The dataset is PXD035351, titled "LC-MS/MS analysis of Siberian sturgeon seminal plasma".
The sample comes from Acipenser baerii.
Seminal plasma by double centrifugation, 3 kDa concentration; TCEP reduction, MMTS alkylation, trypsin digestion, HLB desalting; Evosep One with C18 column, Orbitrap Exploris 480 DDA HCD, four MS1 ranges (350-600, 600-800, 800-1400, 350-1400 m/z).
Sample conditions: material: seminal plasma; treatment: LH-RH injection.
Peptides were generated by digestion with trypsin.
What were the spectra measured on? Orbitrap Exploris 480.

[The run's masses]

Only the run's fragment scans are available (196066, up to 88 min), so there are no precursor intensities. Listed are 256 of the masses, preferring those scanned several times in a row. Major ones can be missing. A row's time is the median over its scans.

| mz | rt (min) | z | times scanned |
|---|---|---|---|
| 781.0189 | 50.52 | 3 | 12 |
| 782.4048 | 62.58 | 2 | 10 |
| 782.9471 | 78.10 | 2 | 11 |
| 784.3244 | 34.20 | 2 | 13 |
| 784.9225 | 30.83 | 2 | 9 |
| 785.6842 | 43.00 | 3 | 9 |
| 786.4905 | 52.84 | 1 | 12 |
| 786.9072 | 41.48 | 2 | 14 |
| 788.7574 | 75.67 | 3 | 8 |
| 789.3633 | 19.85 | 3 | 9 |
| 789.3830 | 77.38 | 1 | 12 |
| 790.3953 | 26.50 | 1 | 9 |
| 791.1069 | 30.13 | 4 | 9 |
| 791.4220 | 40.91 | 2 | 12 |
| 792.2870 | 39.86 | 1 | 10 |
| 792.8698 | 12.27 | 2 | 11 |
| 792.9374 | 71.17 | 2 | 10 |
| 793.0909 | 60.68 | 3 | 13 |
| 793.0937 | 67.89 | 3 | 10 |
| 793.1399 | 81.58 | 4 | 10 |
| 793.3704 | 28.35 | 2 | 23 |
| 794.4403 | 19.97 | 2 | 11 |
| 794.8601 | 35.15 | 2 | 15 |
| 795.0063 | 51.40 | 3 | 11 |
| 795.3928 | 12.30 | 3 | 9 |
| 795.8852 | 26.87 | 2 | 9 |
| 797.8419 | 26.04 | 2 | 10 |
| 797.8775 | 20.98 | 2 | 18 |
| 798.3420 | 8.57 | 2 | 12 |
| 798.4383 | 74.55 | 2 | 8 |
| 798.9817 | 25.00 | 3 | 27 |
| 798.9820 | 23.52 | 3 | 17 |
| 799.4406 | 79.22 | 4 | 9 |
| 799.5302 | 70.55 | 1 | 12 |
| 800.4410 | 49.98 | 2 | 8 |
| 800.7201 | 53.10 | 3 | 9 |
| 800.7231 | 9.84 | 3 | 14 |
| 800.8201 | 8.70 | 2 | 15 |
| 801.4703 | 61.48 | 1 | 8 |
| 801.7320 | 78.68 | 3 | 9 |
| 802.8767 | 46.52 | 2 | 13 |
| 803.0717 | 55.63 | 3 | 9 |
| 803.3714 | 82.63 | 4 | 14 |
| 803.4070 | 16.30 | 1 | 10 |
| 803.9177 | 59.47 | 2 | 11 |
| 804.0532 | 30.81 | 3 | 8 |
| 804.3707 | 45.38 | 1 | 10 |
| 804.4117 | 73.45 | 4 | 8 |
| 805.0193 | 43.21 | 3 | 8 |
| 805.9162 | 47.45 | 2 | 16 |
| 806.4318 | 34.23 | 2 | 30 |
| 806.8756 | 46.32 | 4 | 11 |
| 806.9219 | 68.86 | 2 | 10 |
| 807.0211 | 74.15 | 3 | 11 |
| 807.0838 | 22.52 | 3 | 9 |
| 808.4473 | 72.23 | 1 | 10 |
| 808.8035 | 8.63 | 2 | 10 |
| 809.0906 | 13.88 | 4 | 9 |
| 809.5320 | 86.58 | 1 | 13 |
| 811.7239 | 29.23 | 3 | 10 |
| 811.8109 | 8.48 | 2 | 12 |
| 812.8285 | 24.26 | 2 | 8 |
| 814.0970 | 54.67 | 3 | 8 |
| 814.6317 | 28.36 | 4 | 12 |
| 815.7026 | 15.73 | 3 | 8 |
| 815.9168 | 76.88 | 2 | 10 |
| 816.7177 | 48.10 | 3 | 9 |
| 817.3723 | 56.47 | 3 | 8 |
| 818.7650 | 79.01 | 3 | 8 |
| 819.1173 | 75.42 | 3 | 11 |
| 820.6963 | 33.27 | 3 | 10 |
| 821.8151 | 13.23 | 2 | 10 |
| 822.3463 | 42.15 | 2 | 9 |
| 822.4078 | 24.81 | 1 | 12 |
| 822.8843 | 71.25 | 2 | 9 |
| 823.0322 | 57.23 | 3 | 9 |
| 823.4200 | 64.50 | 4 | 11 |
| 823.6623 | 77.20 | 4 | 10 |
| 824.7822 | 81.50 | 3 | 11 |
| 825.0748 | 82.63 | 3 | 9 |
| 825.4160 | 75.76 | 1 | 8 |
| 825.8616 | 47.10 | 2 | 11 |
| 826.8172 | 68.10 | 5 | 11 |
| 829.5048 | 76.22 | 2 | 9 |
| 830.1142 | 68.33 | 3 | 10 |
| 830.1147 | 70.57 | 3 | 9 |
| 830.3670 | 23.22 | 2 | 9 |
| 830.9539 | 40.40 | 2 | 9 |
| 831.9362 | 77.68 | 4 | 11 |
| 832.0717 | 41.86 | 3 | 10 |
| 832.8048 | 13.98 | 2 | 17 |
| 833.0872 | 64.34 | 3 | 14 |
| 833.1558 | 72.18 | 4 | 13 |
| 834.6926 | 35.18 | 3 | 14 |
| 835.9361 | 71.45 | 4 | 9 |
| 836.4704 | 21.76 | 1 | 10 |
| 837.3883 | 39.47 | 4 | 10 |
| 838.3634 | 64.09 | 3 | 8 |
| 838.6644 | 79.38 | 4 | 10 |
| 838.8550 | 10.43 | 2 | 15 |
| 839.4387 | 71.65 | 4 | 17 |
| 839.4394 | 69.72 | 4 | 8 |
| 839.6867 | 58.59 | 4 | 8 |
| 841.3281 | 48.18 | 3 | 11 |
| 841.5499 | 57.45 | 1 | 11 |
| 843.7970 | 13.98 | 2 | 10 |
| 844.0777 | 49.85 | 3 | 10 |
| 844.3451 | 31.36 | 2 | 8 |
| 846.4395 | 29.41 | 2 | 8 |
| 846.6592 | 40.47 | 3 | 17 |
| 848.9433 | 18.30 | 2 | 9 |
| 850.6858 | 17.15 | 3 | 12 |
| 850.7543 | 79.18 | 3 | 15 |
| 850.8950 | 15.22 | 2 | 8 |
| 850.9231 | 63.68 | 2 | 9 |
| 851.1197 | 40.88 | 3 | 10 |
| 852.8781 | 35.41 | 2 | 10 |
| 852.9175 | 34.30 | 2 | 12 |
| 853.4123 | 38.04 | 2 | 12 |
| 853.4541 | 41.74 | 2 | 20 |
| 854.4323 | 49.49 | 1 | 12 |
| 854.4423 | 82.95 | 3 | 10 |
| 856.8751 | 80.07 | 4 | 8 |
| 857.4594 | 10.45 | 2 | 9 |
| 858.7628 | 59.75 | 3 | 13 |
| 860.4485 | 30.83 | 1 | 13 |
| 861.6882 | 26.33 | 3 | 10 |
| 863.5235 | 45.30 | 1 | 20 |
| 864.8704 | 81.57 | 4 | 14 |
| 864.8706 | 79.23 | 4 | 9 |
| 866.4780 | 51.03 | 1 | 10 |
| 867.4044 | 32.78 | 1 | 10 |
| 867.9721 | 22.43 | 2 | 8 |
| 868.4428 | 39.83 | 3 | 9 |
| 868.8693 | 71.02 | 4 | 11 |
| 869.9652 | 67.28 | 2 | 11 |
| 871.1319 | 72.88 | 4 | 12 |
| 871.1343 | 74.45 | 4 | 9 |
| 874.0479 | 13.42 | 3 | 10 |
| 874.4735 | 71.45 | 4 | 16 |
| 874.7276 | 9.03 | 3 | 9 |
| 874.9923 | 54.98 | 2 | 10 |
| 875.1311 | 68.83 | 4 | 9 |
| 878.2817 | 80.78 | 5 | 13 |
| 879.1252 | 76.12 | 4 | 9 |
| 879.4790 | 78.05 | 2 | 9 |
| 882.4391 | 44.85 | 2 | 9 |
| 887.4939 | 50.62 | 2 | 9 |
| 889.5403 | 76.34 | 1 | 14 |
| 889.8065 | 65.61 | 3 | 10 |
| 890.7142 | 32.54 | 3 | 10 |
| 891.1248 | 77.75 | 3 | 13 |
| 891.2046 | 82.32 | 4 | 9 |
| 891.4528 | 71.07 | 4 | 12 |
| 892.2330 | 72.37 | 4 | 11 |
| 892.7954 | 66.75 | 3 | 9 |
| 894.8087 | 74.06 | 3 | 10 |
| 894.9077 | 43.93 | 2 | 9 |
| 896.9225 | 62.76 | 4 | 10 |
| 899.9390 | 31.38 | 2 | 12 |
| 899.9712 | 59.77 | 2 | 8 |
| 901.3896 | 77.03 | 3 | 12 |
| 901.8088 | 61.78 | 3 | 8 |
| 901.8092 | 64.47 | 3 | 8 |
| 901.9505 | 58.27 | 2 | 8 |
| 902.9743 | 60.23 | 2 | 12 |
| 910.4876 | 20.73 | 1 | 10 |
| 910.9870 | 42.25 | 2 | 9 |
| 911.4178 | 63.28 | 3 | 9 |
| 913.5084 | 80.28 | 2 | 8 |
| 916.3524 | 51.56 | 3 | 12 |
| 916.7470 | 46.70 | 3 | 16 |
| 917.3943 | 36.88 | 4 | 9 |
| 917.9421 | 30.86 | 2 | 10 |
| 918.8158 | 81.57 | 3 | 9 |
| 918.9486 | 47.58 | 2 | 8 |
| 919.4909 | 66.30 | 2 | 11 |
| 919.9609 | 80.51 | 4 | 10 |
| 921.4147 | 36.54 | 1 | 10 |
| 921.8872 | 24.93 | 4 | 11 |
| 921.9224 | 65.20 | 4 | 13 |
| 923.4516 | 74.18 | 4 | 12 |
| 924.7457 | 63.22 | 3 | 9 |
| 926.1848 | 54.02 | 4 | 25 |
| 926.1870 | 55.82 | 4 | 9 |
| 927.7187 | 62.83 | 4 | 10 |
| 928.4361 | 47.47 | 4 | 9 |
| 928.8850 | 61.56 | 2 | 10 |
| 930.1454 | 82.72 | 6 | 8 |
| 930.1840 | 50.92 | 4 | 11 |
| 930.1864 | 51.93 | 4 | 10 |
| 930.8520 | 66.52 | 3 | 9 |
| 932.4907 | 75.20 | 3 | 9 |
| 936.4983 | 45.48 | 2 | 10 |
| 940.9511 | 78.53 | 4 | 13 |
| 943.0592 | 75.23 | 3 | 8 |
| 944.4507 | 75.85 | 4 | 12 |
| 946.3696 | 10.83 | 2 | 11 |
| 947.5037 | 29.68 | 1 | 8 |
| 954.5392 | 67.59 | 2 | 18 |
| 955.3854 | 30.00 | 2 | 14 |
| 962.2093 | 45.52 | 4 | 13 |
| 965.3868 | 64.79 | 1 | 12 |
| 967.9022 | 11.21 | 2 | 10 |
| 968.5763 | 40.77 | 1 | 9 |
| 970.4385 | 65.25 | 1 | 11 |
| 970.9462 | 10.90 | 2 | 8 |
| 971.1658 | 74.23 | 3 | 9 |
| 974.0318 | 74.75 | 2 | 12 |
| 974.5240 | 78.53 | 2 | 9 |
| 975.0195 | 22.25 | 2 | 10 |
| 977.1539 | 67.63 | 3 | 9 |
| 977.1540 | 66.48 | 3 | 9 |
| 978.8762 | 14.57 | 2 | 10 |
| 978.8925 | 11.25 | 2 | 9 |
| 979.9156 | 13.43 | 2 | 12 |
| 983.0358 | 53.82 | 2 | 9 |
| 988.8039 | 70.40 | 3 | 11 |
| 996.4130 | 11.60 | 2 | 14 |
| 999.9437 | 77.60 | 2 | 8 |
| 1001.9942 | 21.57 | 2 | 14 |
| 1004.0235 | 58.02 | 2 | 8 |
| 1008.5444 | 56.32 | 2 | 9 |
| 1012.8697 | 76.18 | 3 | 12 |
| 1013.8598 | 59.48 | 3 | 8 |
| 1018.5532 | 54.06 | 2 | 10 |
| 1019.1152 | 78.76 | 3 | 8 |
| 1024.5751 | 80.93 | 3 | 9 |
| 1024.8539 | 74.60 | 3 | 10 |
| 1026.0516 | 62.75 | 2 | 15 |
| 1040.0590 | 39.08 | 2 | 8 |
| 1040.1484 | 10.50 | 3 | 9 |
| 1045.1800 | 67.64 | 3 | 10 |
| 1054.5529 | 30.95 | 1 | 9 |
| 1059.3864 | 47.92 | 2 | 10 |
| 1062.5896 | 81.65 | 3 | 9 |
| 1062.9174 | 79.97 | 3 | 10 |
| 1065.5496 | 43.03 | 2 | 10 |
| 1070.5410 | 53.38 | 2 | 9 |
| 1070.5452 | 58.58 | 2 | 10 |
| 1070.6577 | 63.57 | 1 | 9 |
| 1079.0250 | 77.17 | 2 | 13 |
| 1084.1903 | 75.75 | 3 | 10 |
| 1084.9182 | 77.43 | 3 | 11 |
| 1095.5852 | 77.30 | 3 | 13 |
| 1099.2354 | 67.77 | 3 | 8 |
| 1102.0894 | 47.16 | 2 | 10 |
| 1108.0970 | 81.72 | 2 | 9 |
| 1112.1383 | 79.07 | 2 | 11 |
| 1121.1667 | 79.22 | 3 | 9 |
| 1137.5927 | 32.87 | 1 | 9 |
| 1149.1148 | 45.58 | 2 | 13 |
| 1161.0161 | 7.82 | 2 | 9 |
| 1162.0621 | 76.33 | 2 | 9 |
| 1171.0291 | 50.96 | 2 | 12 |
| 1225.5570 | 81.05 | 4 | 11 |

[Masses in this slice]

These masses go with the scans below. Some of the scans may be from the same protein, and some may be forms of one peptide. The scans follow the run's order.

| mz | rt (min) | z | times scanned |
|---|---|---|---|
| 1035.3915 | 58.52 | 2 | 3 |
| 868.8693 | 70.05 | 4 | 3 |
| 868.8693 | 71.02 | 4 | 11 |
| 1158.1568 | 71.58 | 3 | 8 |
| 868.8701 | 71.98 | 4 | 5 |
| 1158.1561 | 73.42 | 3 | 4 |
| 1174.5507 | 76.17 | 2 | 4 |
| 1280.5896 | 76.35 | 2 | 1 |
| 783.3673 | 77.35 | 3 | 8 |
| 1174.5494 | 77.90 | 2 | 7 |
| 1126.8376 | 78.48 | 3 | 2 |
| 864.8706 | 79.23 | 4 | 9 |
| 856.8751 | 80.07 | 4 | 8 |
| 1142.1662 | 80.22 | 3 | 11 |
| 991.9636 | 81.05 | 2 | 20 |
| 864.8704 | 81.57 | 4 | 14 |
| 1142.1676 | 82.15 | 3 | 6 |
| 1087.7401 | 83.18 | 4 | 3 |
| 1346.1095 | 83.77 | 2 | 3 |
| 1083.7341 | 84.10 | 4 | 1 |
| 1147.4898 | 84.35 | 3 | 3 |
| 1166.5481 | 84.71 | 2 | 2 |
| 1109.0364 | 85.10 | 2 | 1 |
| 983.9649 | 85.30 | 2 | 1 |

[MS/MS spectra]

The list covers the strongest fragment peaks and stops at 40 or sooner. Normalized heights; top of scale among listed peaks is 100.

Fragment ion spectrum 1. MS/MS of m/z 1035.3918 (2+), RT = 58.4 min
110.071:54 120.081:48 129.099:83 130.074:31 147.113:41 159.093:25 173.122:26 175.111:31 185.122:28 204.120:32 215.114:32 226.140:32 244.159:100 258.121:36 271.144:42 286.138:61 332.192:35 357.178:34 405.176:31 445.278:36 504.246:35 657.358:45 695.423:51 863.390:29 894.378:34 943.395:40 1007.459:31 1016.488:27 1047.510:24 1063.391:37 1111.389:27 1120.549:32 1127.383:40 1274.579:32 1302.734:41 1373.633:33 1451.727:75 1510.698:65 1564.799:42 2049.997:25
Likeliest peptide: SPDMFHLDPDM[Oxidation]C[Methylthio]DMEPK
Chance of being right: 45%
Competing matches: anything else, 55%
Source protein: Serum albumin 2 (EOD39_11471, A0A662YVA5, Acipenser ruthenus), if the peptide is right
Assignments: 110.071 immonium H; 120.081 immonium F; 147.113 y1; 1127.383 y9; 943.395 b8; 1063.391 y9-CH4SO; 504.246 y4

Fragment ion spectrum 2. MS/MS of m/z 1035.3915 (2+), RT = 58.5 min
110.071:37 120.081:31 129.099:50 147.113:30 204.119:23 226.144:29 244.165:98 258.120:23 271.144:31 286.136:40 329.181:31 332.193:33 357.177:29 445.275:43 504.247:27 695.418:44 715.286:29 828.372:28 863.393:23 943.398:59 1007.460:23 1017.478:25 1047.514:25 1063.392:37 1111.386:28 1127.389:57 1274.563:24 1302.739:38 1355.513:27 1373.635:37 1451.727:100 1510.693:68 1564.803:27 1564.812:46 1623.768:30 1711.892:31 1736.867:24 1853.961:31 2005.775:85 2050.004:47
Likeliest peptide: SPDMFHLDPDM[Oxidation]C[Methylthio]DMEPK
Chance of being right: 80%
Competing matches: SPDMFHLDPDMC[Methylthio]DM[Oxidation]EPK, 5%; anything else, 15%
The site of the modification is ambiguous.
Source protein: Serum albumin 2 (EOD39_11471, A0A662YVA5, Acipenser ruthenus)
Assignments for the first candidate: 244.165 y2; 943.398 b8; 1127.389 y9; 1063.392 y9-CH4SO; 110.071 immonium H; 120.081 immonium F; 147.113 y1; 715.286 b6; 828.372 b7; 1355.513 y11; 504.247 y4

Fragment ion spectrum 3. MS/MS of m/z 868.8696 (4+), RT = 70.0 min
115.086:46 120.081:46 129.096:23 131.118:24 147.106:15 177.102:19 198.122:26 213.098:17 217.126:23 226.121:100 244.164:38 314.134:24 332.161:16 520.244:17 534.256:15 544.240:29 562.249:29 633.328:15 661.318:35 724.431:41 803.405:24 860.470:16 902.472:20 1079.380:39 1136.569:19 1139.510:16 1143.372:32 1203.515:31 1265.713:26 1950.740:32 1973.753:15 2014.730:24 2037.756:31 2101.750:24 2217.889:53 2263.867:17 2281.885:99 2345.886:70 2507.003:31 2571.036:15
Likeliest peptide: IQPDTTFVPQPFSPDM[Oxidation]FHLDPDM[Dioxidation]C[Methylthio]DMEPK
Chance of being right: 15%
Competing matches: IQPDTTFVPQPFSPDM[Oxidation]FHLDPDMC[Methylthio]DM[Dioxidation]EPK, 10%; IQPDTTFVPQPFSPDMFHLDPDM[Dioxidation]C[Methylthio]DM[Oxidation]EPK, 10%; anything else, 65%
The site of the modification is ambiguous.
Source protein: Serum albumin 2 (EOD39_11471, A0A662YVA5, Acipenser ruthenus), if the peptide is right
Assignments for the first candidate: 2281.885 y19-CH4SO; 2345.886 y19; 120.081 immonium F; 244.164 y2; 661.318 internal-PDTTFV; 1143.372 y9; 1950.740 y16-CH4SO; 2037.756 y17-CH4SO; 2507.003 y21-CH4SO; 562.249 internal-PDTTF; 544.240 internal-PFSPD; 2014.730 y16; 314.134 internal-PDT; 803.405 b7; 2101.750 y17; 902.472 b8; 332.161 internal-PFS; 2571.036 y21

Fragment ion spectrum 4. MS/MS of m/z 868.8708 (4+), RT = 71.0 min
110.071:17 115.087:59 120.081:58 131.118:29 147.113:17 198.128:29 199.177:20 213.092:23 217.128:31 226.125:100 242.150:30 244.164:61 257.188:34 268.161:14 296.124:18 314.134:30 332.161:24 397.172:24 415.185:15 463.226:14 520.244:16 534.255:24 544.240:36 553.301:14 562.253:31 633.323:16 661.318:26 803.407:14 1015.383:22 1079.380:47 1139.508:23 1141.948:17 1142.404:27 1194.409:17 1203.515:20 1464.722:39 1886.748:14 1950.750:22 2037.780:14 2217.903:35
Likeliest peptide: IQPDTTFVPQPFSPDMFHLDPDM[Dioxidation]C[Methylthio]DM[Oxidation]EPK
Chance of being right: 20%
Competing matches: IQPDTTFVPQPFSPDM[Dioxidation]FHLDPDMC[Methylthio]DM[Oxidation]EPK, 10%; anything else, 70%
The site of the modification is ambiguous.
Source protein: Serum albumin 2 (EOD39_11471, A0A662YVA5, Acipenser ruthenus), if the peptide is right
Assignments for the first candidate: 244.164 y2; 120.081 immonium F; 242.150 b2; 110.071 immonium H; 147.113 y1; 520.244 y4; 2037.780 y17-CH4SO

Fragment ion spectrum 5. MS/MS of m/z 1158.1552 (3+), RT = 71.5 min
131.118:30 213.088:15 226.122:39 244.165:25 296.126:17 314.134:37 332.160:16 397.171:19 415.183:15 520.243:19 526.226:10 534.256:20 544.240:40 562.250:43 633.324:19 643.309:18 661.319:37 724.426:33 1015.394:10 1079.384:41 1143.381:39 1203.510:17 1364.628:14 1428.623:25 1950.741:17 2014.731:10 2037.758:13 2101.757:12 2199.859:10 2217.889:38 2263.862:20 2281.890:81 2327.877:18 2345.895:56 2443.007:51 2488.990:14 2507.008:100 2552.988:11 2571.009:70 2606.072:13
Likeliest peptide: IQPDTTFVPQPFSPDM[Oxidation]FHLDPDMC[Methylthio]DM[Dioxidation]EPK
Chance of being right: 20%
Competing matches: IQPDTTFVPQPFSPDM[Oxidation]FHLDPDM[Dioxidation]C[Methylthio]DMEPK, 15%; anything else, 65%
The site of the modification is ambiguous.
Source protein: Serum albumin 2 (EOD39_11471, A0A662YVA5, Acipenser ruthenus), if the peptide is right
Assignments for the first candidate: 2507.008 y21-CH4SO; 2281.890 y19-CH4SO; 2571.009 y21; 2345.895 y19; 562.250 internal-PDTTF; 544.240 internal-PFSPD; 1143.381 y9; 661.319 internal-PDTTFV; 314.134 internal-PDT; 244.165 y2; 2327.877 y19-H2O; 1950.741 y16-CH4SO; 332.160 internal-PFS; 415.183 internal-PDTT; 2606.072 y22-CH4SO; 2037.758 y17-CH4SO; 2101.757 y17; 2552.988 y21-H2O; 2014.731 y16

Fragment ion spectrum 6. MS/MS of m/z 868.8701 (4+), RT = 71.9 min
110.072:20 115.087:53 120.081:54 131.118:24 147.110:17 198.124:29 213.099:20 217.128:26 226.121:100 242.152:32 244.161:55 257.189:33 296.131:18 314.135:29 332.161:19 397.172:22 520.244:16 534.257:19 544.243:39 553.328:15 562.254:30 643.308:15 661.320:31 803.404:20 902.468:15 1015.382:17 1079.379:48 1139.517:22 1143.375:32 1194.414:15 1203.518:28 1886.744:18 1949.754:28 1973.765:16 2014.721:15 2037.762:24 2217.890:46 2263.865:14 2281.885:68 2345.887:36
Likeliest peptide: IQPDTTFVPQPFSPDM[Oxidation]FHLDPDM[Dioxidation]C[Methylthio]DMEPK
Chance of being right: 20%
Competing matches: IQPDTTFVPQPFSPDM[Oxidation]FHLDPDMC[Methylthio]DM[Dioxidation]EPK, 15%; anything else, 65%
The site of the modification is ambiguous.
Source protein: Serum albumin 2 (EOD39_11471, A0A662YVA5, Acipenser ruthenus), if the peptide is right
Assignments for the first candidate: 2281.885 y19-CH4SO; 244.161 y2; 120.081 immonium F; 2345.887 y19; 1143.375 y9; 242.152 b2; 661.320 internal-PDTTFV; 314.135 internal-PDT; 2037.762 y17-CH4SO; 110.072 immonium H; 803.404 b7; 332.161 internal-PFS; 147.110 y1; 2014.721 y16; 902.468 b8

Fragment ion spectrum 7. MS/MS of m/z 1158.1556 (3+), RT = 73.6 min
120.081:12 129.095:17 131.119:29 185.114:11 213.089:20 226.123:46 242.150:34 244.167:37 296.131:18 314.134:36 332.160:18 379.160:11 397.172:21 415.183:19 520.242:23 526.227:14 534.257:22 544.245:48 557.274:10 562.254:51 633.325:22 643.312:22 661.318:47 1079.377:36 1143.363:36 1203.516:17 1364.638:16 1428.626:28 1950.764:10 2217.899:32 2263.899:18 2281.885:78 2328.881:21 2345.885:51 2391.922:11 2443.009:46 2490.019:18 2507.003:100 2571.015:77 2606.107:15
Likeliest peptide: IQPDTTFVPQPFSPDMFHLDPDM[Dioxidation]C[Methylthio]DM[Oxidation]EPK
Chance of being right: 35%
Competing matches: anything else, 65%
Source protein: Serum albumin 2 (EOD39_11471, A0A662YVA5, Acipenser ruthenus), if the peptide is right
Assignments: 2507.003 y21-CH4SO; 2281.885 y19-CH4SO; 2571.015 y21; 2345.885 y19; 562.254 internal-PDTTF; 544.245 internal-PFSPD; 661.318 internal-PDTTFV; 244.167 y2; 314.134 internal-PDT; 242.150 b2; 520.242 y4; 2328.881 y19-NH3; 415.183 internal-PDTT; 332.160 internal-PFS; 120.081 immonium F; 557.274 internal-PQPFS

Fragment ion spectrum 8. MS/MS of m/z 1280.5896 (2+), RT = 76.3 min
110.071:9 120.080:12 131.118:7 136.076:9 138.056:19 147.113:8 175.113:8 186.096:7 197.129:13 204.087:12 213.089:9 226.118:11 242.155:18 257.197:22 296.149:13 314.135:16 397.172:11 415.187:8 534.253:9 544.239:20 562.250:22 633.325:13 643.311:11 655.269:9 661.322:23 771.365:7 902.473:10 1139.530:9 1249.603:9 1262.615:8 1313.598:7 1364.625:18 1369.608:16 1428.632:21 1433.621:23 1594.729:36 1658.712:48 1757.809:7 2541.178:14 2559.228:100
Likeliest peptide: IQPDTTFVPQPFSPDM[Oxidation]FHLDPD
Chance of being right: 55%
Competing matches: anything else, 45%
Source protein: Serum albumin 2 (EOD39_11471, A0A662YVA5, Acipenser ruthenus), if the peptide is right
Assignments: 1594.729 y14-CH4SO; 1433.621 y12; 242.155 b2; 120.080 immonium F; 902.473 b8; 213.089 y2-H2O; 110.071 immonium H; 415.187 internal-PDTT; 1757.809 y15

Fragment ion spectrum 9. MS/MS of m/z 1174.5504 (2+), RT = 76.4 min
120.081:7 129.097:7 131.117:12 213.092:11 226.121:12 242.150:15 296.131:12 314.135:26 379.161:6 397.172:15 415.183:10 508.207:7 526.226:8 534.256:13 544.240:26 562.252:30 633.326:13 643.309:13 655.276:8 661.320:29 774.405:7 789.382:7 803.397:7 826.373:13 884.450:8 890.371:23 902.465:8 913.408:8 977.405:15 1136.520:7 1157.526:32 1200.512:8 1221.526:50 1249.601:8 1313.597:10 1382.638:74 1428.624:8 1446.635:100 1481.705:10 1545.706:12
Likeliest peptide: IQPDTTFVPQPFSPDM[Oxidation]FHLD
Chance of being right: 85%
Competing matches: anything else, 15%
Source protein: Serum albumin 2 (EOD39_11471, A0A662YVA5, Acipenser ruthenus)
Assignments: 1446.635 y12; 1382.638 y12-CH4SO; 1221.526 y10; 1157.526 y10-CH4SO; 562.252 internal-PDTTF; 661.320 internal-PDTTFV; 544.240 internal-PFSPD; 314.135 internal-PDT; 890.371 y7; 977.405 y8; 242.150 b2; 826.373 y7-CH4SO; 1545.706 y13; 415.183 internal-PDTT; 1481.705 y13-CH4SO; 1428.624 y12-H2O; 884.450 b8-H2O; 902.465 b8; 913.408 y8-CH4SO; 120.081 immonium F; 803.397 b7

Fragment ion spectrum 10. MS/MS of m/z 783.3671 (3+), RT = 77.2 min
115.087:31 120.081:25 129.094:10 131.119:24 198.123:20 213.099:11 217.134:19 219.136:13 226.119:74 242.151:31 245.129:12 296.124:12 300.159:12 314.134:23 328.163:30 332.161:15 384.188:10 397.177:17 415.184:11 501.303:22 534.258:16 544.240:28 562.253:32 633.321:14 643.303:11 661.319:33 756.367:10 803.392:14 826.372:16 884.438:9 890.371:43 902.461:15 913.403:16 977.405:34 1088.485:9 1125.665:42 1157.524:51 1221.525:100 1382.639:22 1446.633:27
Same neutral mass as scan 9, in a different charge state. The peaks in common include that scan's b2, b7, b8, y7, y8, y10 and y12.
Likeliest peptide: IQPDTTFVPQPFSPDM[Oxidation]FHLD
Chance of being right: 85%
Competing matches: anything else, 15%
Source protein: Serum albumin 2 (EOD39_11471, A0A662YVA5, Acipenser ruthenus)
Assignments: 1221.525 y10; 1157.524 y10-CH4SO; 890.371 y7; 977.405 y8; 661.319 internal-PDTTFV; 562.253 internal-PDTTF; 242.151 b2; 544.240 internal-PFSPD; 1446.633 y12; 120.081 immonium F; 314.134 internal-PDT; 1382.639 y12-CH4SO; 826.372 y7-CH4SO; 913.403 y8-CH4SO; 902.461 b8; 332.161 internal-PFS; 803.392 b7; 296.124 internal-PDT-H2O; 415.184 internal-PDTT; 384.188 y3

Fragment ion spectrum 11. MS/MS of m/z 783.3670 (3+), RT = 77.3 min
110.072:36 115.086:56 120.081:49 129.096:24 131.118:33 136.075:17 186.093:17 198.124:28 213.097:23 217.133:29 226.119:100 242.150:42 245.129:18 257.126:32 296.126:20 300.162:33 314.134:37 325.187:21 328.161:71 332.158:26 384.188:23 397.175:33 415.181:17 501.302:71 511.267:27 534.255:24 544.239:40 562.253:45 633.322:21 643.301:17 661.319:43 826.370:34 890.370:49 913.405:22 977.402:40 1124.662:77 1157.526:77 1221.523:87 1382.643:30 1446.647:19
The same precursor as scan 10 and at about the same time. The peaks in common include scan 10's b2, y3, y7, y8, y10 and y12.
Likeliest peptide: IQPDTTFVPQPFSPDM[Oxidation]FHLD
Chance of being right: 85%
Competing matches: anything else, 15%
Source protein: Serum albumin 2 (EOD39_11471, A0A662YVA5, Acipenser ruthenus)
Assignments: 1221.523 y10; 1157.526 y10-CH4SO; 890.370 y7; 120.081 immonium F; 562.253 internal-PDTTF; 661.319 internal-PDTTFV; 242.150 b2; 977.402 y8; 544.239 internal-PFSPD; 314.134 internal-PDT; 110.072 immonium H; 826.370 y7-CH4SO; 257.126 y4-H2O++; 1382.643 y12-CH4SO; 332.158 internal-PFS; 384.188 y3; 913.405 y8-CH4SO; 325.187 internal-VPQ; 296.126 internal-PDT-H2O; 1446.647 y12; 415.181 internal-PDTT

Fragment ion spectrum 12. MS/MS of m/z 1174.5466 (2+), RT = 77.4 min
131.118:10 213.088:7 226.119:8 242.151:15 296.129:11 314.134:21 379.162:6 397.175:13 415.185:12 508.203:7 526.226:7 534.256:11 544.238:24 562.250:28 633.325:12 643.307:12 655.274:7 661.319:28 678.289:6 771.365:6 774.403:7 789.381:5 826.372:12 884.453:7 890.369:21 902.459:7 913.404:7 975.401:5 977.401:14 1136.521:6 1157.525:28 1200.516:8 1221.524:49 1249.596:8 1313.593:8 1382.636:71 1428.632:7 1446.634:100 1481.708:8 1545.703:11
Same neutral mass as scan 11, at another charge and at about the same time. Recurring here: that scan's b2, y7, y8, y10 and y12.
Likeliest peptide: IQPDTTFVPQPFSPDM[Oxidation]FHLD
Chance of being right: 90%
Source protein: Serum albumin 2 (EOD39_11471, A0A662YVA5, Acipenser ruthenus)
Assignments: 1446.634 y12; 1382.636 y12-CH4SO; 1221.524 y10; 661.319 internal-PDTTFV; 1157.525 y10-CH4SO; 562.250 internal-PDTTF; 544.238 internal-PFSPD; 890.369 y7; 314.134 internal-PDT; 242.151 b2; 977.401 y8; 826.372 y7-CH4SO; 1545.703 y13; 1481.708 y13-CH4SO; 902.459 b8; 884.453 b8-H2O; 1428.632 y12-H2O; 913.404 y8-CH4SO; 678.289 y5

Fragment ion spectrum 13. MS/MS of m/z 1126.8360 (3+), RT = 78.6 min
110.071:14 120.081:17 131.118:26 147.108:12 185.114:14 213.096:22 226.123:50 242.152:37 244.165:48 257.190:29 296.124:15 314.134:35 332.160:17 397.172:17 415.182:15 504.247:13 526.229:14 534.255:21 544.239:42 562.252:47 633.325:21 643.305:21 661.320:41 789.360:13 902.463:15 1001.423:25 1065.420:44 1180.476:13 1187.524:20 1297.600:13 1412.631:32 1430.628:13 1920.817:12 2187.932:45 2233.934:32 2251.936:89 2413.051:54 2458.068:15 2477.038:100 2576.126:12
Against scan 9, this peptide measures about 1030.40 Da heavier. The peaks in common include that scan's b2 and b8. Moved by the same mass: scan 9's y10 to 2251.936 (y19 here), y12 to 2477.038 (y21 here), y13 to 2576.126 (y22 here).
Likeliest peptide: IQPDTTFVPQPFSPDMFHLDPDMCDMEPK
Chance of being right: 90%
Source protein: Serum albumin 2 (EOD39_11471, A0A662YVA5, Acipenser ruthenus)
Assignments: 2477.038 y21; 2251.936 y19; 244.165 y2; 562.252 internal-PDTTF; 1065.420 y9; 242.152 b2; 1412.631 y24++; 2233.934 y19-H2O; 120.081 immonium F; 902.463 b8; 110.071 immonium H; 504.247 y4; 1920.817 y16; 2576.126 y22

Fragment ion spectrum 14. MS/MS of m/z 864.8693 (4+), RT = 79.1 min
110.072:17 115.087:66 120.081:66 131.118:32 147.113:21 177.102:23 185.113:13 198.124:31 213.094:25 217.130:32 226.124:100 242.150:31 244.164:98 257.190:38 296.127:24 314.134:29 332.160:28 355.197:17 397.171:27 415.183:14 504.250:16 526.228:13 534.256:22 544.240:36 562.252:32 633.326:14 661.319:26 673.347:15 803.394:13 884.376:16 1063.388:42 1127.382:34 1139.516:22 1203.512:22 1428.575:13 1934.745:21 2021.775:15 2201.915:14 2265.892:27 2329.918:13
Likeliest peptide: IQPDTTFVPQPFSPDM[Oxidation]FHLDPDM[Oxidation]C[Methylthio]DMEPK
Chance of being right: 25%
Competing matches: anything else, 75%
Source protein: Serum albumin 2 (EOD39_11471, A0A662YVA5, Acipenser ruthenus), if the peptide is right
Assignments: 244.164 y2; 120.081 immonium F; 1063.388 y9-CH4SO; 544.240 internal-PFSPD; 1127.382 y9; 562.252 internal-PDTTF; 242.150 b2; 314.134 internal-PDT; 332.160 internal-PFS; 2265.892 y19-CH4SO; 661.319 internal-PDTTFV; 296.127 internal-PDT-H2O; 1934.745 y16-CH4SO; 147.113 y1; 355.197 y3-H2O; 110.072 immonium H; 504.250 y4; 2021.775 y17-CH4SO; 415.183 internal-PDTT; 803.394 b7; 2329.918 y19

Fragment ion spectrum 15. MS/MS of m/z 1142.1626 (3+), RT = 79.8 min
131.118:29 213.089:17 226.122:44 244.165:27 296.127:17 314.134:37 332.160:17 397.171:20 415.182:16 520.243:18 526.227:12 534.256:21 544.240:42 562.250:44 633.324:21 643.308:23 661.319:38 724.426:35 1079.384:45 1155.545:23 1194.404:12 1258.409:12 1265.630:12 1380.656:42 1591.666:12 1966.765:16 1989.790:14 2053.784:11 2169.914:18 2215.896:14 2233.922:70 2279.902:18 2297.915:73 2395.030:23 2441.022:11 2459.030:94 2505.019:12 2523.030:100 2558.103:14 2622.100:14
Compared with scan 13, this peptide measures about 45.98 Da heavier. Recurring here: that scan's y2. Moved by the same mass: scan 13's y16 to 1966.765, y19 to 2297.915, y21 to 2523.030, y22 to 2622.100.
Likeliest peptide: IQPDTTFVPQPFSPDMFHLDPDMC[Methylthio]DMEPK
Chance of being right: 60%
Competing matches: anything else, 40%
Source protein: Serum albumin 2 (EOD39_11471, A0A662YVA5, Acipenser ruthenus), if the peptide is right
Assignments: 2523.030 y21; 2297.915 y19; 562.250 internal-PDTTF; 544.240 internal-PFSPD; 661.319 internal-PDTTFV; 314.134 internal-PDT; 244.165 y2; 2279.902 y19-H2O; 296.127 internal-PDT-H2O; 332.160 internal-PFS; 415.182 internal-PDTT; 1966.765 y16; 2622.100 y22; 2505.019 y21-H2O; 2053.784 y17

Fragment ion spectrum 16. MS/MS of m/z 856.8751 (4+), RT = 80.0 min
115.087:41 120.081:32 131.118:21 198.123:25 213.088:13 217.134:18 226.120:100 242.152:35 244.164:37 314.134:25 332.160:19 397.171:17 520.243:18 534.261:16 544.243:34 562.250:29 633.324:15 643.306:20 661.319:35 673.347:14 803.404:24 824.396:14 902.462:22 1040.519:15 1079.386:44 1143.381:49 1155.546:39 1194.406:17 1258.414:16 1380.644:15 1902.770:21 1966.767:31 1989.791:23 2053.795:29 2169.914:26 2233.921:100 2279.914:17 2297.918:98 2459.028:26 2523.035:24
Compared with scan 13, the neutral mass is about 45.99 Da heavier. Shared peaks include that scan's b2, b8 and y2. Moved by the same mass: that scan's y16 to 1966.767, y19 to 2297.918, y21 to 2523.035.
Likeliest peptide: IQPDTTFVPQPFSPDMFHLDPDMC[Methylthio]DMEPK
Chance of being right: 90%
Source protein: Serum albumin 2 (EOD39_11471, A0A662YVA5, Acipenser ruthenus)
Assignments: 2297.918 y19; 244.164 y2; 661.319 internal-PDTTFV; 242.152 b2; 544.243 internal-PFSPD; 120.081 immonium F; 1966.767 y16; 2053.795 y17; 314.134 internal-PDT; 803.404 b7; 2523.035 y21; 902.462 b8; 332.160 internal-PFS; 2279.914 y19-H2O

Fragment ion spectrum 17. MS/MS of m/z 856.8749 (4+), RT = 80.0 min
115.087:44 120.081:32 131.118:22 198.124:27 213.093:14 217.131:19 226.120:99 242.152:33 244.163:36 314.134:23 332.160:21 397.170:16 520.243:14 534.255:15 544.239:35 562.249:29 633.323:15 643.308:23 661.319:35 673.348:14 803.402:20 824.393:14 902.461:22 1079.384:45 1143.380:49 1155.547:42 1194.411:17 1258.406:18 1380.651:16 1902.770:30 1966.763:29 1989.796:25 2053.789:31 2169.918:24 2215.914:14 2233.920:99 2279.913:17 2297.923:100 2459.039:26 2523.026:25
Same precursor as scan 16 and at about the same time. Shared peaks include that scan's b2, b7, b8, y2, y16, y17, y19 and y21.
Likeliest peptide: IQPDTTFVPQPFSPDMFHLDPDMC[Methylthio]DMEPK
Chance of being right: 90%
Source protein: Serum albumin 2 (EOD39_11471, A0A662YVA5, Acipenser ruthenus)
Assignments: 2297.923 y19; 244.163 y2; 544.239 internal-PFSPD; 661.319 internal-PDTTFV; 242.152 b2; 120.081 immonium F; 2053.789 y17; 1966.763 y16; 2523.026 y21; 314.134 internal-PDT; 902.461 b8; 332.160 internal-PFS; 803.402 b7; 2279.913 y19-H2O

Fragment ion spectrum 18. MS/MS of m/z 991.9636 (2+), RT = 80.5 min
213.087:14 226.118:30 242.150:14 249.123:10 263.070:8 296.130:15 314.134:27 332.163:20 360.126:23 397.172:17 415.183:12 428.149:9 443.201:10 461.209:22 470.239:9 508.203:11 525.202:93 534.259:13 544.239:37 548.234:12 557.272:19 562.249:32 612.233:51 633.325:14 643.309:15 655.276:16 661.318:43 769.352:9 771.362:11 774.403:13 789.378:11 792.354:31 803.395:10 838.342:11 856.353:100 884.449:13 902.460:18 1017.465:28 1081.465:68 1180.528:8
Against scan 12, the neutral mass is about 365.17 Da lighter. The peaks in common include scan 12's b2 and b8. Moved by the same mass: scan 12's y7 to 525.202 (y4 here), y8 to 612.233 (y5 here), y10 to 856.353 (y7 here), y12 to 1081.465 (y9 here), y13 to 1180.528 (y10 here).
Likeliest peptide: IQPDTTFVPQPFSPDM[Oxidation]F
Chance of being right: 90%
Source protein: Serum albumin 2 (EOD39_11471, A0A662YVA5, Acipenser ruthenus)
Assignments: 856.353 y7; 525.202 y4; 1081.465 y9; 612.233 y5; 661.318 internal-PDTTFV; 544.239 internal-PFSPD; 562.249 internal-PDTTF; 792.354 y7-CH4SO; 226.118 internal-QP; 1017.465 y9-CH4SO; 314.134 internal-PDT; 332.163 internal-PFS; 557.272 internal-PQPFS; 902.460 b8; 213.087 internal-PD; 242.150 b2; 884.449 b8-H2O; 548.234 y5-CH4SO; 415.183 internal-PDTT; 838.342 y7-H2O; 249.123 y2-CH4SO; 803.395 b7; 428.149 y3; 470.239 internal-PQPF; 1180.528 y10; 263.070 internal-DM[Oxidation]

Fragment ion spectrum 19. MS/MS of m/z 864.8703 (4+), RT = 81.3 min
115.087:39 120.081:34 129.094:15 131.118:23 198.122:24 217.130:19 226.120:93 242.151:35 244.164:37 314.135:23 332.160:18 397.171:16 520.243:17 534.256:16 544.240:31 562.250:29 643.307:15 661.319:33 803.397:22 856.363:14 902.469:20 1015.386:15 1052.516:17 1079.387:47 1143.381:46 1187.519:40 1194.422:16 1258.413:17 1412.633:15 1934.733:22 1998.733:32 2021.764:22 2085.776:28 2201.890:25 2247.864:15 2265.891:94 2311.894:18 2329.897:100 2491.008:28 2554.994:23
Likeliest peptide: IQPDTTFVPQPFSPDMFHLDPDM[Oxidation]C[Methylthio]DM[Oxidation]EPK
Chance of being right: 35%
Competing matches: anything else, 65%
Source protein: Serum albumin 2 (EOD39_11471, A0A662YVA5, Acipenser ruthenus), if the peptide is right
Assignments: 2329.897 y19; 2265.891 y19-CH4SO; 1079.387 y9-CH4SO; 1143.381 y9; 244.164 y2; 242.151 b2; 120.081 immonium F; 661.319 internal-PDTTFV; 1998.733 y16; 544.240 internal-PFSPD; 562.250 internal-PDTTF; 2085.776 y17; 2491.008 y21-CH4SO; 314.135 internal-PDT; 2554.994 y21; 803.397 b7; 2021.764 y17-CH4SO; 1934.733 y16-CH4SO; 902.469 b8; 332.160 internal-PFS; 2311.894 y19-H2O; 520.243 y4; 1258.413 y10

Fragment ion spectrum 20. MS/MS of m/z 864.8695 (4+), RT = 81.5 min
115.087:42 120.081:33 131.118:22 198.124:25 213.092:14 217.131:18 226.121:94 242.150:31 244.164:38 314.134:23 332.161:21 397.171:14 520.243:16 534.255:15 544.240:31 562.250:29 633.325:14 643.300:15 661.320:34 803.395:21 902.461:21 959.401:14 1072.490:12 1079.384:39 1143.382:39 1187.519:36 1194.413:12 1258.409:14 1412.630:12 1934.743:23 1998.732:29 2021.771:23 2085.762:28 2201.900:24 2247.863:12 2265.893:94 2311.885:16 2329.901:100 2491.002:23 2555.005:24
Likeliest peptide: IQPDTTFVPQPFSPDMFHLDPDM[Oxidation]C[Methylthio]DM[Oxidation]EPK
Chance of being right: 35%
Competing matches: anything else, 65%
Source protein: Serum albumin 2 (EOD39_11471, A0A662YVA5, Acipenser ruthenus), if the peptide is right
Assignments: 2329.901 y19; 2265.893 y19-CH4SO; 1079.384 y9-CH4SO; 1143.382 y9; 244.164 y2; 661.320 internal-PDTTFV; 120.081 immonium F; 544.240 internal-PFSPD; 242.150 b2; 1998.732 y16; 562.250 internal-PDTTF; 2085.762 y17; 2555.005 y21; 2021.771 y17-CH4SO; 314.134 internal-PDT; 2491.002 y21-CH4SO; 1934.743 y16-CH4SO; 902.461 b8; 803.395 b7; 332.161 internal-PFS; 520.243 y4; 2311.885 y19-H2O; 1258.409 y10; 1194.413 y10-CH4SO

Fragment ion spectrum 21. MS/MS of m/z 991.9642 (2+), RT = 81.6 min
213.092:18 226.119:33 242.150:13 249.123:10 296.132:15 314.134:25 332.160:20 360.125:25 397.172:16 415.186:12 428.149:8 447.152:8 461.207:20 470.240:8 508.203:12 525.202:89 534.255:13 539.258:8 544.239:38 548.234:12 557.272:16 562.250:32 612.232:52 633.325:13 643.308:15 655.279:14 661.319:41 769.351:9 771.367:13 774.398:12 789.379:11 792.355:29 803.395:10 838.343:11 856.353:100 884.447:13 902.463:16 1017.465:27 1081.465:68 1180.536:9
The same precursor as scan 18. Recurring here: that scan's b7, b8, y3, y4, y5, y7, y9 and y10.
Likeliest peptide: IQPDTTFVPQPFSPDM[Oxidation]F
Chance of being right: 90%
Source protein: Serum albumin 2 (EOD39_11471, A0A662YVA5, Acipenser ruthenus)
Assignments: 856.353 y7; 525.202 y4; 1081.465 y9; 612.232 y5; 661.319 internal-PDTTFV; 544.239 internal-PFSPD; 226.119 internal-QP; 562.250 internal-PDTTF; 792.355 y7-CH4SO; 1017.465 y9-CH4SO; 314.134 internal-PDT; 360.125 internal-PDM[Oxidation]; 332.160 internal-PFS; 461.207 y4-CH4SO; 557.272 internal-PQPFS; 902.463 b8; 884.447 b8-H2O; 242.150 b2; 415.186 internal-PDTT; 548.234 y5-CH4SO; 838.343 y7-H2O; 249.123 y2-CH4SO; 803.395 b7; 1180.536 y10; 470.240 internal-PQPF; 447.152 internal-SPDM[Oxidation]; 428.149 y3

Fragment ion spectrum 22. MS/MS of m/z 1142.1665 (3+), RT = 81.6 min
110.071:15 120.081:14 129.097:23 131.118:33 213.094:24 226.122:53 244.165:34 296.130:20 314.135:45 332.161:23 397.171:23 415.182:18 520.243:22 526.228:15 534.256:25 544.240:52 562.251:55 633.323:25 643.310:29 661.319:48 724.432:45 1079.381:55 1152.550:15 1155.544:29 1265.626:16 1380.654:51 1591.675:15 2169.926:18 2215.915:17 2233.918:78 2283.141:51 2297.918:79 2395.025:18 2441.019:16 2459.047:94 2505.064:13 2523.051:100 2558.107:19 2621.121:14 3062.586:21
Likeliest peptide: unidentified

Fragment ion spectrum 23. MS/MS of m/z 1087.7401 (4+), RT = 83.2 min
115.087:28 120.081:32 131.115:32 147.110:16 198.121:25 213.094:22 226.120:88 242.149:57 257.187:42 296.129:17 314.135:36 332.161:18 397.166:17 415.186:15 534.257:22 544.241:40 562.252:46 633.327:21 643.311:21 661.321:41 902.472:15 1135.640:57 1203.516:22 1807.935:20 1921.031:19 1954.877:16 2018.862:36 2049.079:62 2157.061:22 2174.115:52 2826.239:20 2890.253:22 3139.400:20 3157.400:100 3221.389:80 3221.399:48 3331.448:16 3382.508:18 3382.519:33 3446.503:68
Likeliest peptide: IQPDTTFVPQPFSPDM[Oxidation]FHLDPDMC[Methylthio]DM[Oxidation]EPKELFATTTK
Chance of being right: 15%
Competing matches: IQPDTTFVPQPFSPDM[Oxidation]FHLDPDM[Oxidation]C[Methylthio]DMEPKELFATTTK, 15%; anything else, 70%
The site of the modification is ambiguous.
Source protein: Serum albumin 2 (EOD39_11471, A0A662YVA5, Acipenser ruthenus), if the peptide is right
Assignments for the first candidate: 3157.400 y27-CH4SO; 3221.389 y27; 3446.503 y29; 242.149 b2; 1135.640 y10; 562.252 internal-PDTTF; 661.321 internal-PDTTFV; 544.241 internal-PFSPD; 2018.862 y17; 314.135 internal-PDT; 120.081 immonium F; 2890.253 y24; 2826.239 y24-CH4SO; 332.161 internal-PFS; 3382.508 y29-CH4SO; 1954.877 y17-CH4SO; 147.110 y1; 3331.448 y28-H2O; 415.186 internal-PDTT; 902.472 b8

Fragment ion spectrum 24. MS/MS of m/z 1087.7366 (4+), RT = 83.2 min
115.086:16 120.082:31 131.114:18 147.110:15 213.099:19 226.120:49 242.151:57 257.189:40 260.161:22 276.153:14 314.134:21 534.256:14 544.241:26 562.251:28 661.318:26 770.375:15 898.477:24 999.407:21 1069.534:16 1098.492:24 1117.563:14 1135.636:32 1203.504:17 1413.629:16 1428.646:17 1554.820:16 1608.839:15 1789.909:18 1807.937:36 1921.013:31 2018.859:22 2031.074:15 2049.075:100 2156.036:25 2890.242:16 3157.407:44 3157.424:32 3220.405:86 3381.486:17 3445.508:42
Likeliest peptide: IQPDTTFVPQPFSPDM[Oxidation]FHLDPDMC[Methylthio]DM[Oxidation]EPKELFATTTK
Chance of being right: 15%
Competing matches: IQPDTTFVPQPFSPDM[Oxidation]FHLDPDM[Oxidation]C[Methylthio]DMEPKELFATTTK, 10%; anything else, 75%
The site of the modification is ambiguous.
Source protein: Serum albumin 2 (EOD39_11471, A0A662YVA5, Acipenser ruthenus), if the peptide is right
Assignments for the first candidate: 242.151 b2; 1135.636 y10; 120.082 immonium F; 2018.859 y17; 2890.242 y24; 147.110 y1

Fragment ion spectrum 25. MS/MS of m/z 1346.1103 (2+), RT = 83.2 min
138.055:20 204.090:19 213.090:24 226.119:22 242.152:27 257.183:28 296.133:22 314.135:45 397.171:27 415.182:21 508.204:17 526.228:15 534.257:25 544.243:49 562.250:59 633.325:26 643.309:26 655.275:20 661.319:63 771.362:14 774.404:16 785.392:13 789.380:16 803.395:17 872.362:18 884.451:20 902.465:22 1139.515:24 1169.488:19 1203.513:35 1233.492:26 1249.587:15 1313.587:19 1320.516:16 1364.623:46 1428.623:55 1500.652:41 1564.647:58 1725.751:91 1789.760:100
Against scan 9, this peptide measures about 343.12 Da heavier. Recurring here: that scan's b2, b7 and b8. Shifted by that mass: scan 9's y7 to 1233.492 (y10 here), y8 to 1320.516 (y11 here), y10 to 1564.647 (y13 here), y12 to 1789.760 (y15 here).
Likeliest peptide: IQPDTTFVPQPFSPDM[Oxidation]FHLDPDM
Chance of being right: 80%
Competing matches: anything else, 20%
Source protein: Serum albumin 2 (EOD39_11471, A0A662YVA5, Acipenser ruthenus), if the peptide is right
Assignments: 1789.760 y15; 1725.751 y15-CH4SO; 661.319 internal-PDTTFV; 562.250 internal-PDTTF; 1564.647 y13; 544.243 internal-PFSPD; 314.135 internal-PDT; 1500.652 y13-CH4SO; 242.152 b2; 1233.492 y10; 902.465 b8; 415.182 internal-PDTT; 884.451 b8-H2O; 1169.488 y10-CH4SO; 803.395 b7; 1320.516 y11

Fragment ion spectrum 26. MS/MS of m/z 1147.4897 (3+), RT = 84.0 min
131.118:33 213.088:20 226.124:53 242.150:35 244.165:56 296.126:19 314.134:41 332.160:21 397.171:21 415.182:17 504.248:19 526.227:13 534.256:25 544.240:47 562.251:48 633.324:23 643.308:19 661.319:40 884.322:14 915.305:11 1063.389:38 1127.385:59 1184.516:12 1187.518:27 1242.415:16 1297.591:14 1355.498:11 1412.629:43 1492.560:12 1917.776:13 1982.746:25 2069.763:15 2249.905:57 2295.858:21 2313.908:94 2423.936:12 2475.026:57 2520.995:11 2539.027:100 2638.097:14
Relative to scan 16, this peptide measures about 15.98 Da heavier. Shared peaks include that scan's b2 and y2. Moved by the same mass: that scan's y16 to 1982.746, y17 to 2069.763, y19 to 2313.908, y21 to 2539.027.
Likeliest peptide: IQPDTTFVPQPFSPDMFHLDPDM[Oxidation]C[Methylthio]DMEPK
Chance of being right: 85%
Competing matches: anything else, 15%
Source protein: Serum albumin 2 (EOD39_11471, A0A662YVA5, Acipenser ruthenus)
Assignments: 2539.027 y21; 2313.908 y19; 1127.385 y9; 2249.905 y19-CH4SO; 2475.026 y21-CH4SO; 244.165 y2; 562.251 internal-PDTTF; 544.240 internal-PFSPD; 314.134 internal-PDT; 661.319 internal-PDTTFV; 1063.389 y9-CH4SO; 242.150 b2; 1982.746 y16; 2295.858 y19-H2O; 332.160 internal-PFS; 213.088 internal-PD; 296.126 internal-PDT-H2O; 504.248 y4; 415.182 internal-PDTT; 1242.415 y10; 2069.763 y17; 2638.097 y22; 1492.560 y12; 2423.936 y20-H2O; 1355.498 y11; 915.305 y7; 2520.995 y21-H2O

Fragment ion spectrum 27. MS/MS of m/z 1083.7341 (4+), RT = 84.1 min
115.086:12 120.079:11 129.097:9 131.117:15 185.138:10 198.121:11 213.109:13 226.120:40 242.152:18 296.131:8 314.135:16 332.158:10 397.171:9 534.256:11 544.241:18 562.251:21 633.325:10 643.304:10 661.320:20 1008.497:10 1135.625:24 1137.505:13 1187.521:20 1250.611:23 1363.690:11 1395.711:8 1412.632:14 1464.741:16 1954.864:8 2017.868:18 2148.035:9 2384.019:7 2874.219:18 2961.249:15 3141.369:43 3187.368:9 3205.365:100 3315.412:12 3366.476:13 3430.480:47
Likeliest peptide: IQPDTTFVPQPFSPDMFHLDPDM[Oxidation]C[Methylthio]DMEPKELFATTTK
Chance of being right: 25%
Competing matches: IQPDTTFVPQPFSPDM[Oxidation]FHLDPDMC[Methylthio]DMEPKELFATTTK, 5%; anything else, 70%
The site of the modification is ambiguous.
Source protein: Serum albumin 2 (EOD39_11471, A0A662YVA5, Acipenser ruthenus), if the peptide is right
Assignments for the first candidate: 3205.365 y27; 3430.480 y29; 3141.369 y27-CH4SO; 1135.625 y10; 562.251 internal-PDTTF; 661.320 internal-PDTTFV; 544.241 internal-PFSPD; 242.152 b2; 2874.219 y24; 314.135 internal-PDT; 2961.249 y25; 3366.476 y29-CH4SO; 3315.412 y28-H2O; 120.079 immonium F; 332.158 internal-PFS; 3187.368 y27-H2O; 1395.711 y12; 1954.864 y17-CH4SO; 2384.019 y20

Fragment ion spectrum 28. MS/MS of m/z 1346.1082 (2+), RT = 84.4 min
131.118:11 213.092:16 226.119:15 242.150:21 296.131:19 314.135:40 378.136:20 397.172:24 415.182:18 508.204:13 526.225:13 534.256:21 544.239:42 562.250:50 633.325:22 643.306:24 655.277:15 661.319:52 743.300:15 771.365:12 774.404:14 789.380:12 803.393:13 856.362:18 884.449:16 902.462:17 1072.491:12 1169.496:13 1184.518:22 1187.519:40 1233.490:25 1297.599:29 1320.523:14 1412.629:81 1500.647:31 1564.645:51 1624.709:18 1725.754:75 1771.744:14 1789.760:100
Compared with scan 9, this peptide measures about 343.12 Da heavier. The peaks in common include scan 9's b2, b7 and b8. Moved by the same mass: that scan's y7 to 1233.490 (y10 here), y8 to 1320.523 (y11 here), y10 to 1564.645 (y13 here), y12 to 1789.760 (y15 here).
Likeliest peptide: IQPDTTFVPQPFSPDMFHLDP[Oxidation]DM
Chance of being right: 70%
Competing matches: IQPDTTFVPQPFSPDMFHLDPDM[Oxidation], 20%; anything else, 10%
The site of the modification is ambiguous.
Source protein: Serum albumin 2 (EOD39_11471, A0A662YVA5, Acipenser ruthenus)
Assignments for the first candidate: 1789.760 y15; 661.319 internal-PDTTFV; 1564.645 y13; 562.250 internal-PDTTF; 544.239 internal-PFSPD; 314.135 internal-PDT; 1233.490 y10; 242.150 b2; 378.136 y3; 415.182 internal-PDTT; 902.462 b8; 884.449 b8-H2O; 743.300 y6; 1320.523 y11; 1771.744 y15-H2O; 803.393 b7

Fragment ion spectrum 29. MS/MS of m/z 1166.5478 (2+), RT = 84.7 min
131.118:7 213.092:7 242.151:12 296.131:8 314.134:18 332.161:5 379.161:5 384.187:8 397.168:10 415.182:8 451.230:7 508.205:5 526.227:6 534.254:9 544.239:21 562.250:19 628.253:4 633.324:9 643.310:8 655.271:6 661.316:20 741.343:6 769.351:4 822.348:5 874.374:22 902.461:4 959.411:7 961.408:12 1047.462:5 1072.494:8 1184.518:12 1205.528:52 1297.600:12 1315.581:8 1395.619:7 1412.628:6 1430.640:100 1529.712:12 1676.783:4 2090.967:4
Compared with scan 12, this peptide measures about 16.00 Da lighter. The peaks in common include that scan's b2 and b8. Shifted by that mass: that scan's y7 to 874.374, y8 to 961.408, y10 to 1205.528, y12 to 1430.640, y13 to 1529.712.
Likeliest peptide: IQPDTTFVPQPFSPDMFHLD
Chance of being right: 90%
Source protein: Serum albumin 2 (EOD39_11471, A0A662YVA5, Acipenser ruthenus)
Assignments: 1430.640 y12; 1205.528 y10; 874.374 y7; 544.239 internal-PFSPD; 661.316 internal-PDTTFV; 562.250 internal-PDTTF; 314.134 internal-PDT; 961.408 y8; 1529.712 y13; 242.151 b2; 384.187 y3; 415.182 internal-PDTT; 1315.581 y11-H2O; 1412.628 y12-H2O; 741.343 internal-PDMFHL; 332.161 internal-PFS; 1676.783 y14; 628.253 internal-PDMFH; 2090.967 y18; 902.461 b8

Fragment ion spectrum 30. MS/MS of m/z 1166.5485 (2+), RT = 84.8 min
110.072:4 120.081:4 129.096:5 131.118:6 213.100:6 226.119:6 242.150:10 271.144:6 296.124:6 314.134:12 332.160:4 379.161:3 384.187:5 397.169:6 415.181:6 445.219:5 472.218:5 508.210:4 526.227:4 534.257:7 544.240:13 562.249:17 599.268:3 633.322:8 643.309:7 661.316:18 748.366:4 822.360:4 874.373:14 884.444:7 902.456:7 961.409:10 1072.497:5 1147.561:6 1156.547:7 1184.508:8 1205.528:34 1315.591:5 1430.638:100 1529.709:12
The same precursor as scan 29 and at about the same time. The peaks in common include scan 29's b2, b8, y3, y7, y8, y10, y12 and y13.
Likeliest peptide: IQPDTTFVPQPFSPDMFHLD
Chance of being right: 90%
Source protein: Serum albumin 2 (EOD39_11471, A0A662YVA5, Acipenser ruthenus)
Assignments: 1430.638 y12; 1205.528 y10; 661.316 internal-PDTTFV; 562.249 internal-PDTTF; 874.373 y7; 544.240 internal-PFSPD; 314.134 internal-PDT; 1529.709 y13; 242.150 b2; 961.409 y8; 884.444 b8-H2O; 902.456 b8; 226.119 internal-QP; 415.181 internal-PDTT; 296.124 internal-PDT-H2O; 384.187 y3; 110.072 immonium H; 120.081 immonium F; 332.160 internal-PFS

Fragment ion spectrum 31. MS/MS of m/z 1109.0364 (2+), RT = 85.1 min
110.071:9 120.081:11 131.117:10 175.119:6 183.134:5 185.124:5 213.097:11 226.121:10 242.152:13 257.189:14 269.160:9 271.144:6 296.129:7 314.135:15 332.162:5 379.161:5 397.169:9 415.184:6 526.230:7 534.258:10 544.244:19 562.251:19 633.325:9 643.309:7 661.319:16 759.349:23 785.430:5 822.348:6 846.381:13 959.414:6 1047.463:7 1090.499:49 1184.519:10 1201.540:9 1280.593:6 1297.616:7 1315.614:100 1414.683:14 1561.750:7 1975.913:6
Relative to scan 29, this peptide measures about 115.02 Da lighter. The peaks in common include that scan's b2. Shifted by that mass: that scan's y3 to 269.160 (y2 here), y7 to 759.349 (y6 here), y8 to 846.381 (y7 here), y10 to 1090.499 (y9 here), y12 to 1315.614 (y11 here).
Likeliest peptide: IQPDTTFVPQPFSPDMFHL
Chance of being right: 90%
Source protein: Serum albumin 2 (EOD39_11471, A0A662YVA5, Acipenser ruthenus)
Assignments: 1315.614 y11; 1090.499 y9; 759.349 y6; 562.251 internal-PDTTF; 544.244 internal-PFSPD; 661.319 internal-PDTTFV; 314.135 internal-PDT; 1414.683 y12; 242.152 b2; 846.381 y7; 120.081 immonium F; 226.121 internal-QP; 1201.540 y10-NH3; 269.160 y2; 110.071 immonium H; 1561.750 y13; 415.184 internal-PDTT; 1975.913 y17; 332.162 internal-PFS

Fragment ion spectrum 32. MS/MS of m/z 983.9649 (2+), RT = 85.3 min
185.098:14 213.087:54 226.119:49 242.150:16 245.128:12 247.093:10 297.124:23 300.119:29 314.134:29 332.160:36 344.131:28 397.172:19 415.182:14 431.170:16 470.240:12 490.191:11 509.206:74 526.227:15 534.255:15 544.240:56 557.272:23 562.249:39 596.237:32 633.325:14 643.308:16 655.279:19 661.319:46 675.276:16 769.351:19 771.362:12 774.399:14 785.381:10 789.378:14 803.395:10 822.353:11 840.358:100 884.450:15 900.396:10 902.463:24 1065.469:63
Compared with scan 18, the neutral mass is about 16.00 Da lighter. Recurring here: scan 18's b2, b7 and b8. Moved by the same mass: scan 18's y4 to 509.206, y5 to 596.237, y7 to 840.358, y9 to 1065.469.
Likeliest peptide: IQPDTTFVPQPFSPDMF
Chance of being right: 90%
Source protein: Serum albumin 2 (EOD39_11471, A0A662YVA5, Acipenser ruthenus)
Assignments: 840.358 y7; 509.206 y4; 1065.469 y9; 544.240 internal-PFSPD; 661.319 internal-PDTTFV; 562.249 internal-PDTTF; 332.160 internal-PFS; 596.237 y5; 300.119 internal-SPD; 314.134 internal-PDT; 902.463 b8; 557.272 internal-PQPFS; 297.124 y2; 675.276 internal-PFSPDM; 242.150 b2; 884.450 b8-H2O; 415.182 internal-PDTT; 470.240 internal-PQPF; 822.353 y7-H2O; 803.395 b7; 785.381 b7-H2O

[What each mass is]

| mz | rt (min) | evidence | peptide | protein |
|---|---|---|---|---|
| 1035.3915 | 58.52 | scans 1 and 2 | SPDMFHLDPDM[Oxidation]C[Methylthio]DMEPK (site uncertain) | Serum albumin 2 (A0A662YVA5) |
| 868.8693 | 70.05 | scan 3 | IQPDTTFVPQPFSPDM[Oxidation]FHLDPDM[Dioxidation]C[Methylthio]DMEPK (only a guess) | Serum albumin 2 (A0A662YVA5), if the peptide is right |
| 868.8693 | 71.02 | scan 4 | IQPDTTFVPQPFSPDMFHLDPDM[Dioxidation]C[Methylthio]DM[Oxidation]EPK (only a guess) | Serum albumin 2 (A0A662YVA5), if the peptide is right |
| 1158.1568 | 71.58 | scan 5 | IQPDTTFVPQPFSPDM[Oxidation]FHLDPDMC[Methylthio]DM[Dioxidation]EPK (only a guess) | Serum albumin 2 (A0A662YVA5), if the peptide is right |
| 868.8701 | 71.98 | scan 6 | IQPDTTFVPQPFSPDM[Oxidation]FHLDPDM[Dioxidation]C[Methylthio]DMEPK (only a guess) | Serum albumin 2 (A0A662YVA5), if the peptide is right |
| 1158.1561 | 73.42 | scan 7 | IQPDTTFVPQPFSPDMFHLDPDM[Dioxidation]C[Methylthio]DM[Oxidation]EPK (only a guess) | Serum albumin 2 (A0A662YVA5), if the peptide is right |
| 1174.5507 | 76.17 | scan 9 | IQPDTTFVPQPFSPDM[Oxidation]FHLD | Serum albumin 2 (A0A662YVA5) |
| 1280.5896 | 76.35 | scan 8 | IQPDTTFVPQPFSPDM[Oxidation]FHLDPD (uncertain) | Serum albumin 2 (A0A662YVA5), if the peptide is right |
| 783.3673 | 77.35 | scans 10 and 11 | IQPDTTFVPQPFSPDM[Oxidation]FHLD | Serum albumin 2 (A0A662YVA5) |
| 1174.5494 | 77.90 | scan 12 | IQPDTTFVPQPFSPDM[Oxidation]FHLD | Serum albumin 2 (A0A662YVA5) |
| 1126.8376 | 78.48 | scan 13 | IQPDTTFVPQPFSPDMFHLDPDMCDMEPK | Serum albumin 2 (A0A662YVA5) |
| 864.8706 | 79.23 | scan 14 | IQPDTTFVPQPFSPDM[Oxidation]FHLDPDM[Oxidation]C[Methylthio]DMEPK (only a guess) | Serum albumin 2 (A0A662YVA5), if the peptide is right |
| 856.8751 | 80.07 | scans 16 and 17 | IQPDTTFVPQPFSPDMFHLDPDMC[Methylthio]DMEPK | Serum albumin 2 (A0A662YVA5) |
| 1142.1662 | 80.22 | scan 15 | IQPDTTFVPQPFSPDMFHLDPDMC[Methylthio]DMEPK (uncertain) | Serum albumin 2 (A0A662YVA5), if the peptide is right |
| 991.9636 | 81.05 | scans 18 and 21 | IQPDTTFVPQPFSPDM[Oxidation]F | Serum albumin 2 (A0A662YVA5) |
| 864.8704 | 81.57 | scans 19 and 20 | IQPDTTFVPQPFSPDMFHLDPDM[Oxidation]C[Methylthio]DM[Oxidation]EPK (only a guess) | Serum albumin 2 (A0A662YVA5), if the peptide is right |
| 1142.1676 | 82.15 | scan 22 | unknown | - |
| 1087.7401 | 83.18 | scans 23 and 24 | IQPDTTFVPQPFSPDM[Oxidation]FHLDPDMC[Methylthio]DM[Oxidation]EPKELFATTTK (only a guess) | Serum albumin 2 (A0A662YVA5), if the peptide is right |
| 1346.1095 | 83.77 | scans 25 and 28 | IQPDTTFVPQPFSPDM[Oxidation]FHLDPDM (uncertain) | Serum albumin 2 (A0A662YVA5), if the peptide is right |
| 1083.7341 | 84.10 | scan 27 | IQPDTTFVPQPFSPDMFHLDPDM[Oxidation]C[Methylthio]DMEPKELFATTTK (only a guess) | Serum albumin 2 (A0A662YVA5), if the peptide is right |
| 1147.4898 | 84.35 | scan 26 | IQPDTTFVPQPFSPDMFHLDPDM[Oxidation]C[Methylthio]DMEPK | Serum albumin 2 (A0A662YVA5) |
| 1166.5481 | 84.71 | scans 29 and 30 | IQPDTTFVPQPFSPDMFHLD | Serum albumin 2 (A0A662YVA5) |
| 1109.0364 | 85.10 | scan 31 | IQPDTTFVPQPFSPDMFHL | Serum albumin 2 (A0A662YVA5) |
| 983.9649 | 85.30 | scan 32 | IQPDTTFVPQPFSPDMF | Serum albumin 2 (A0A662YVA5) |

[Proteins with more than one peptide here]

- Scans 2, 9, 10, 11, 12, 13, 16, 17, 18, 21, 26, 28, 29, 30, 31 and 32: 6 peptides of Serum albumin 2 (EOD39_11471, A0A662YVA5, Acipenser ruthenus). These scans cover residues 555-583 of its 690 residues. Scans 1, 3, 4, 5, 6, 7, 8, 14, 15, 19, 20, 23, 24, 25 and 27 may belong here too.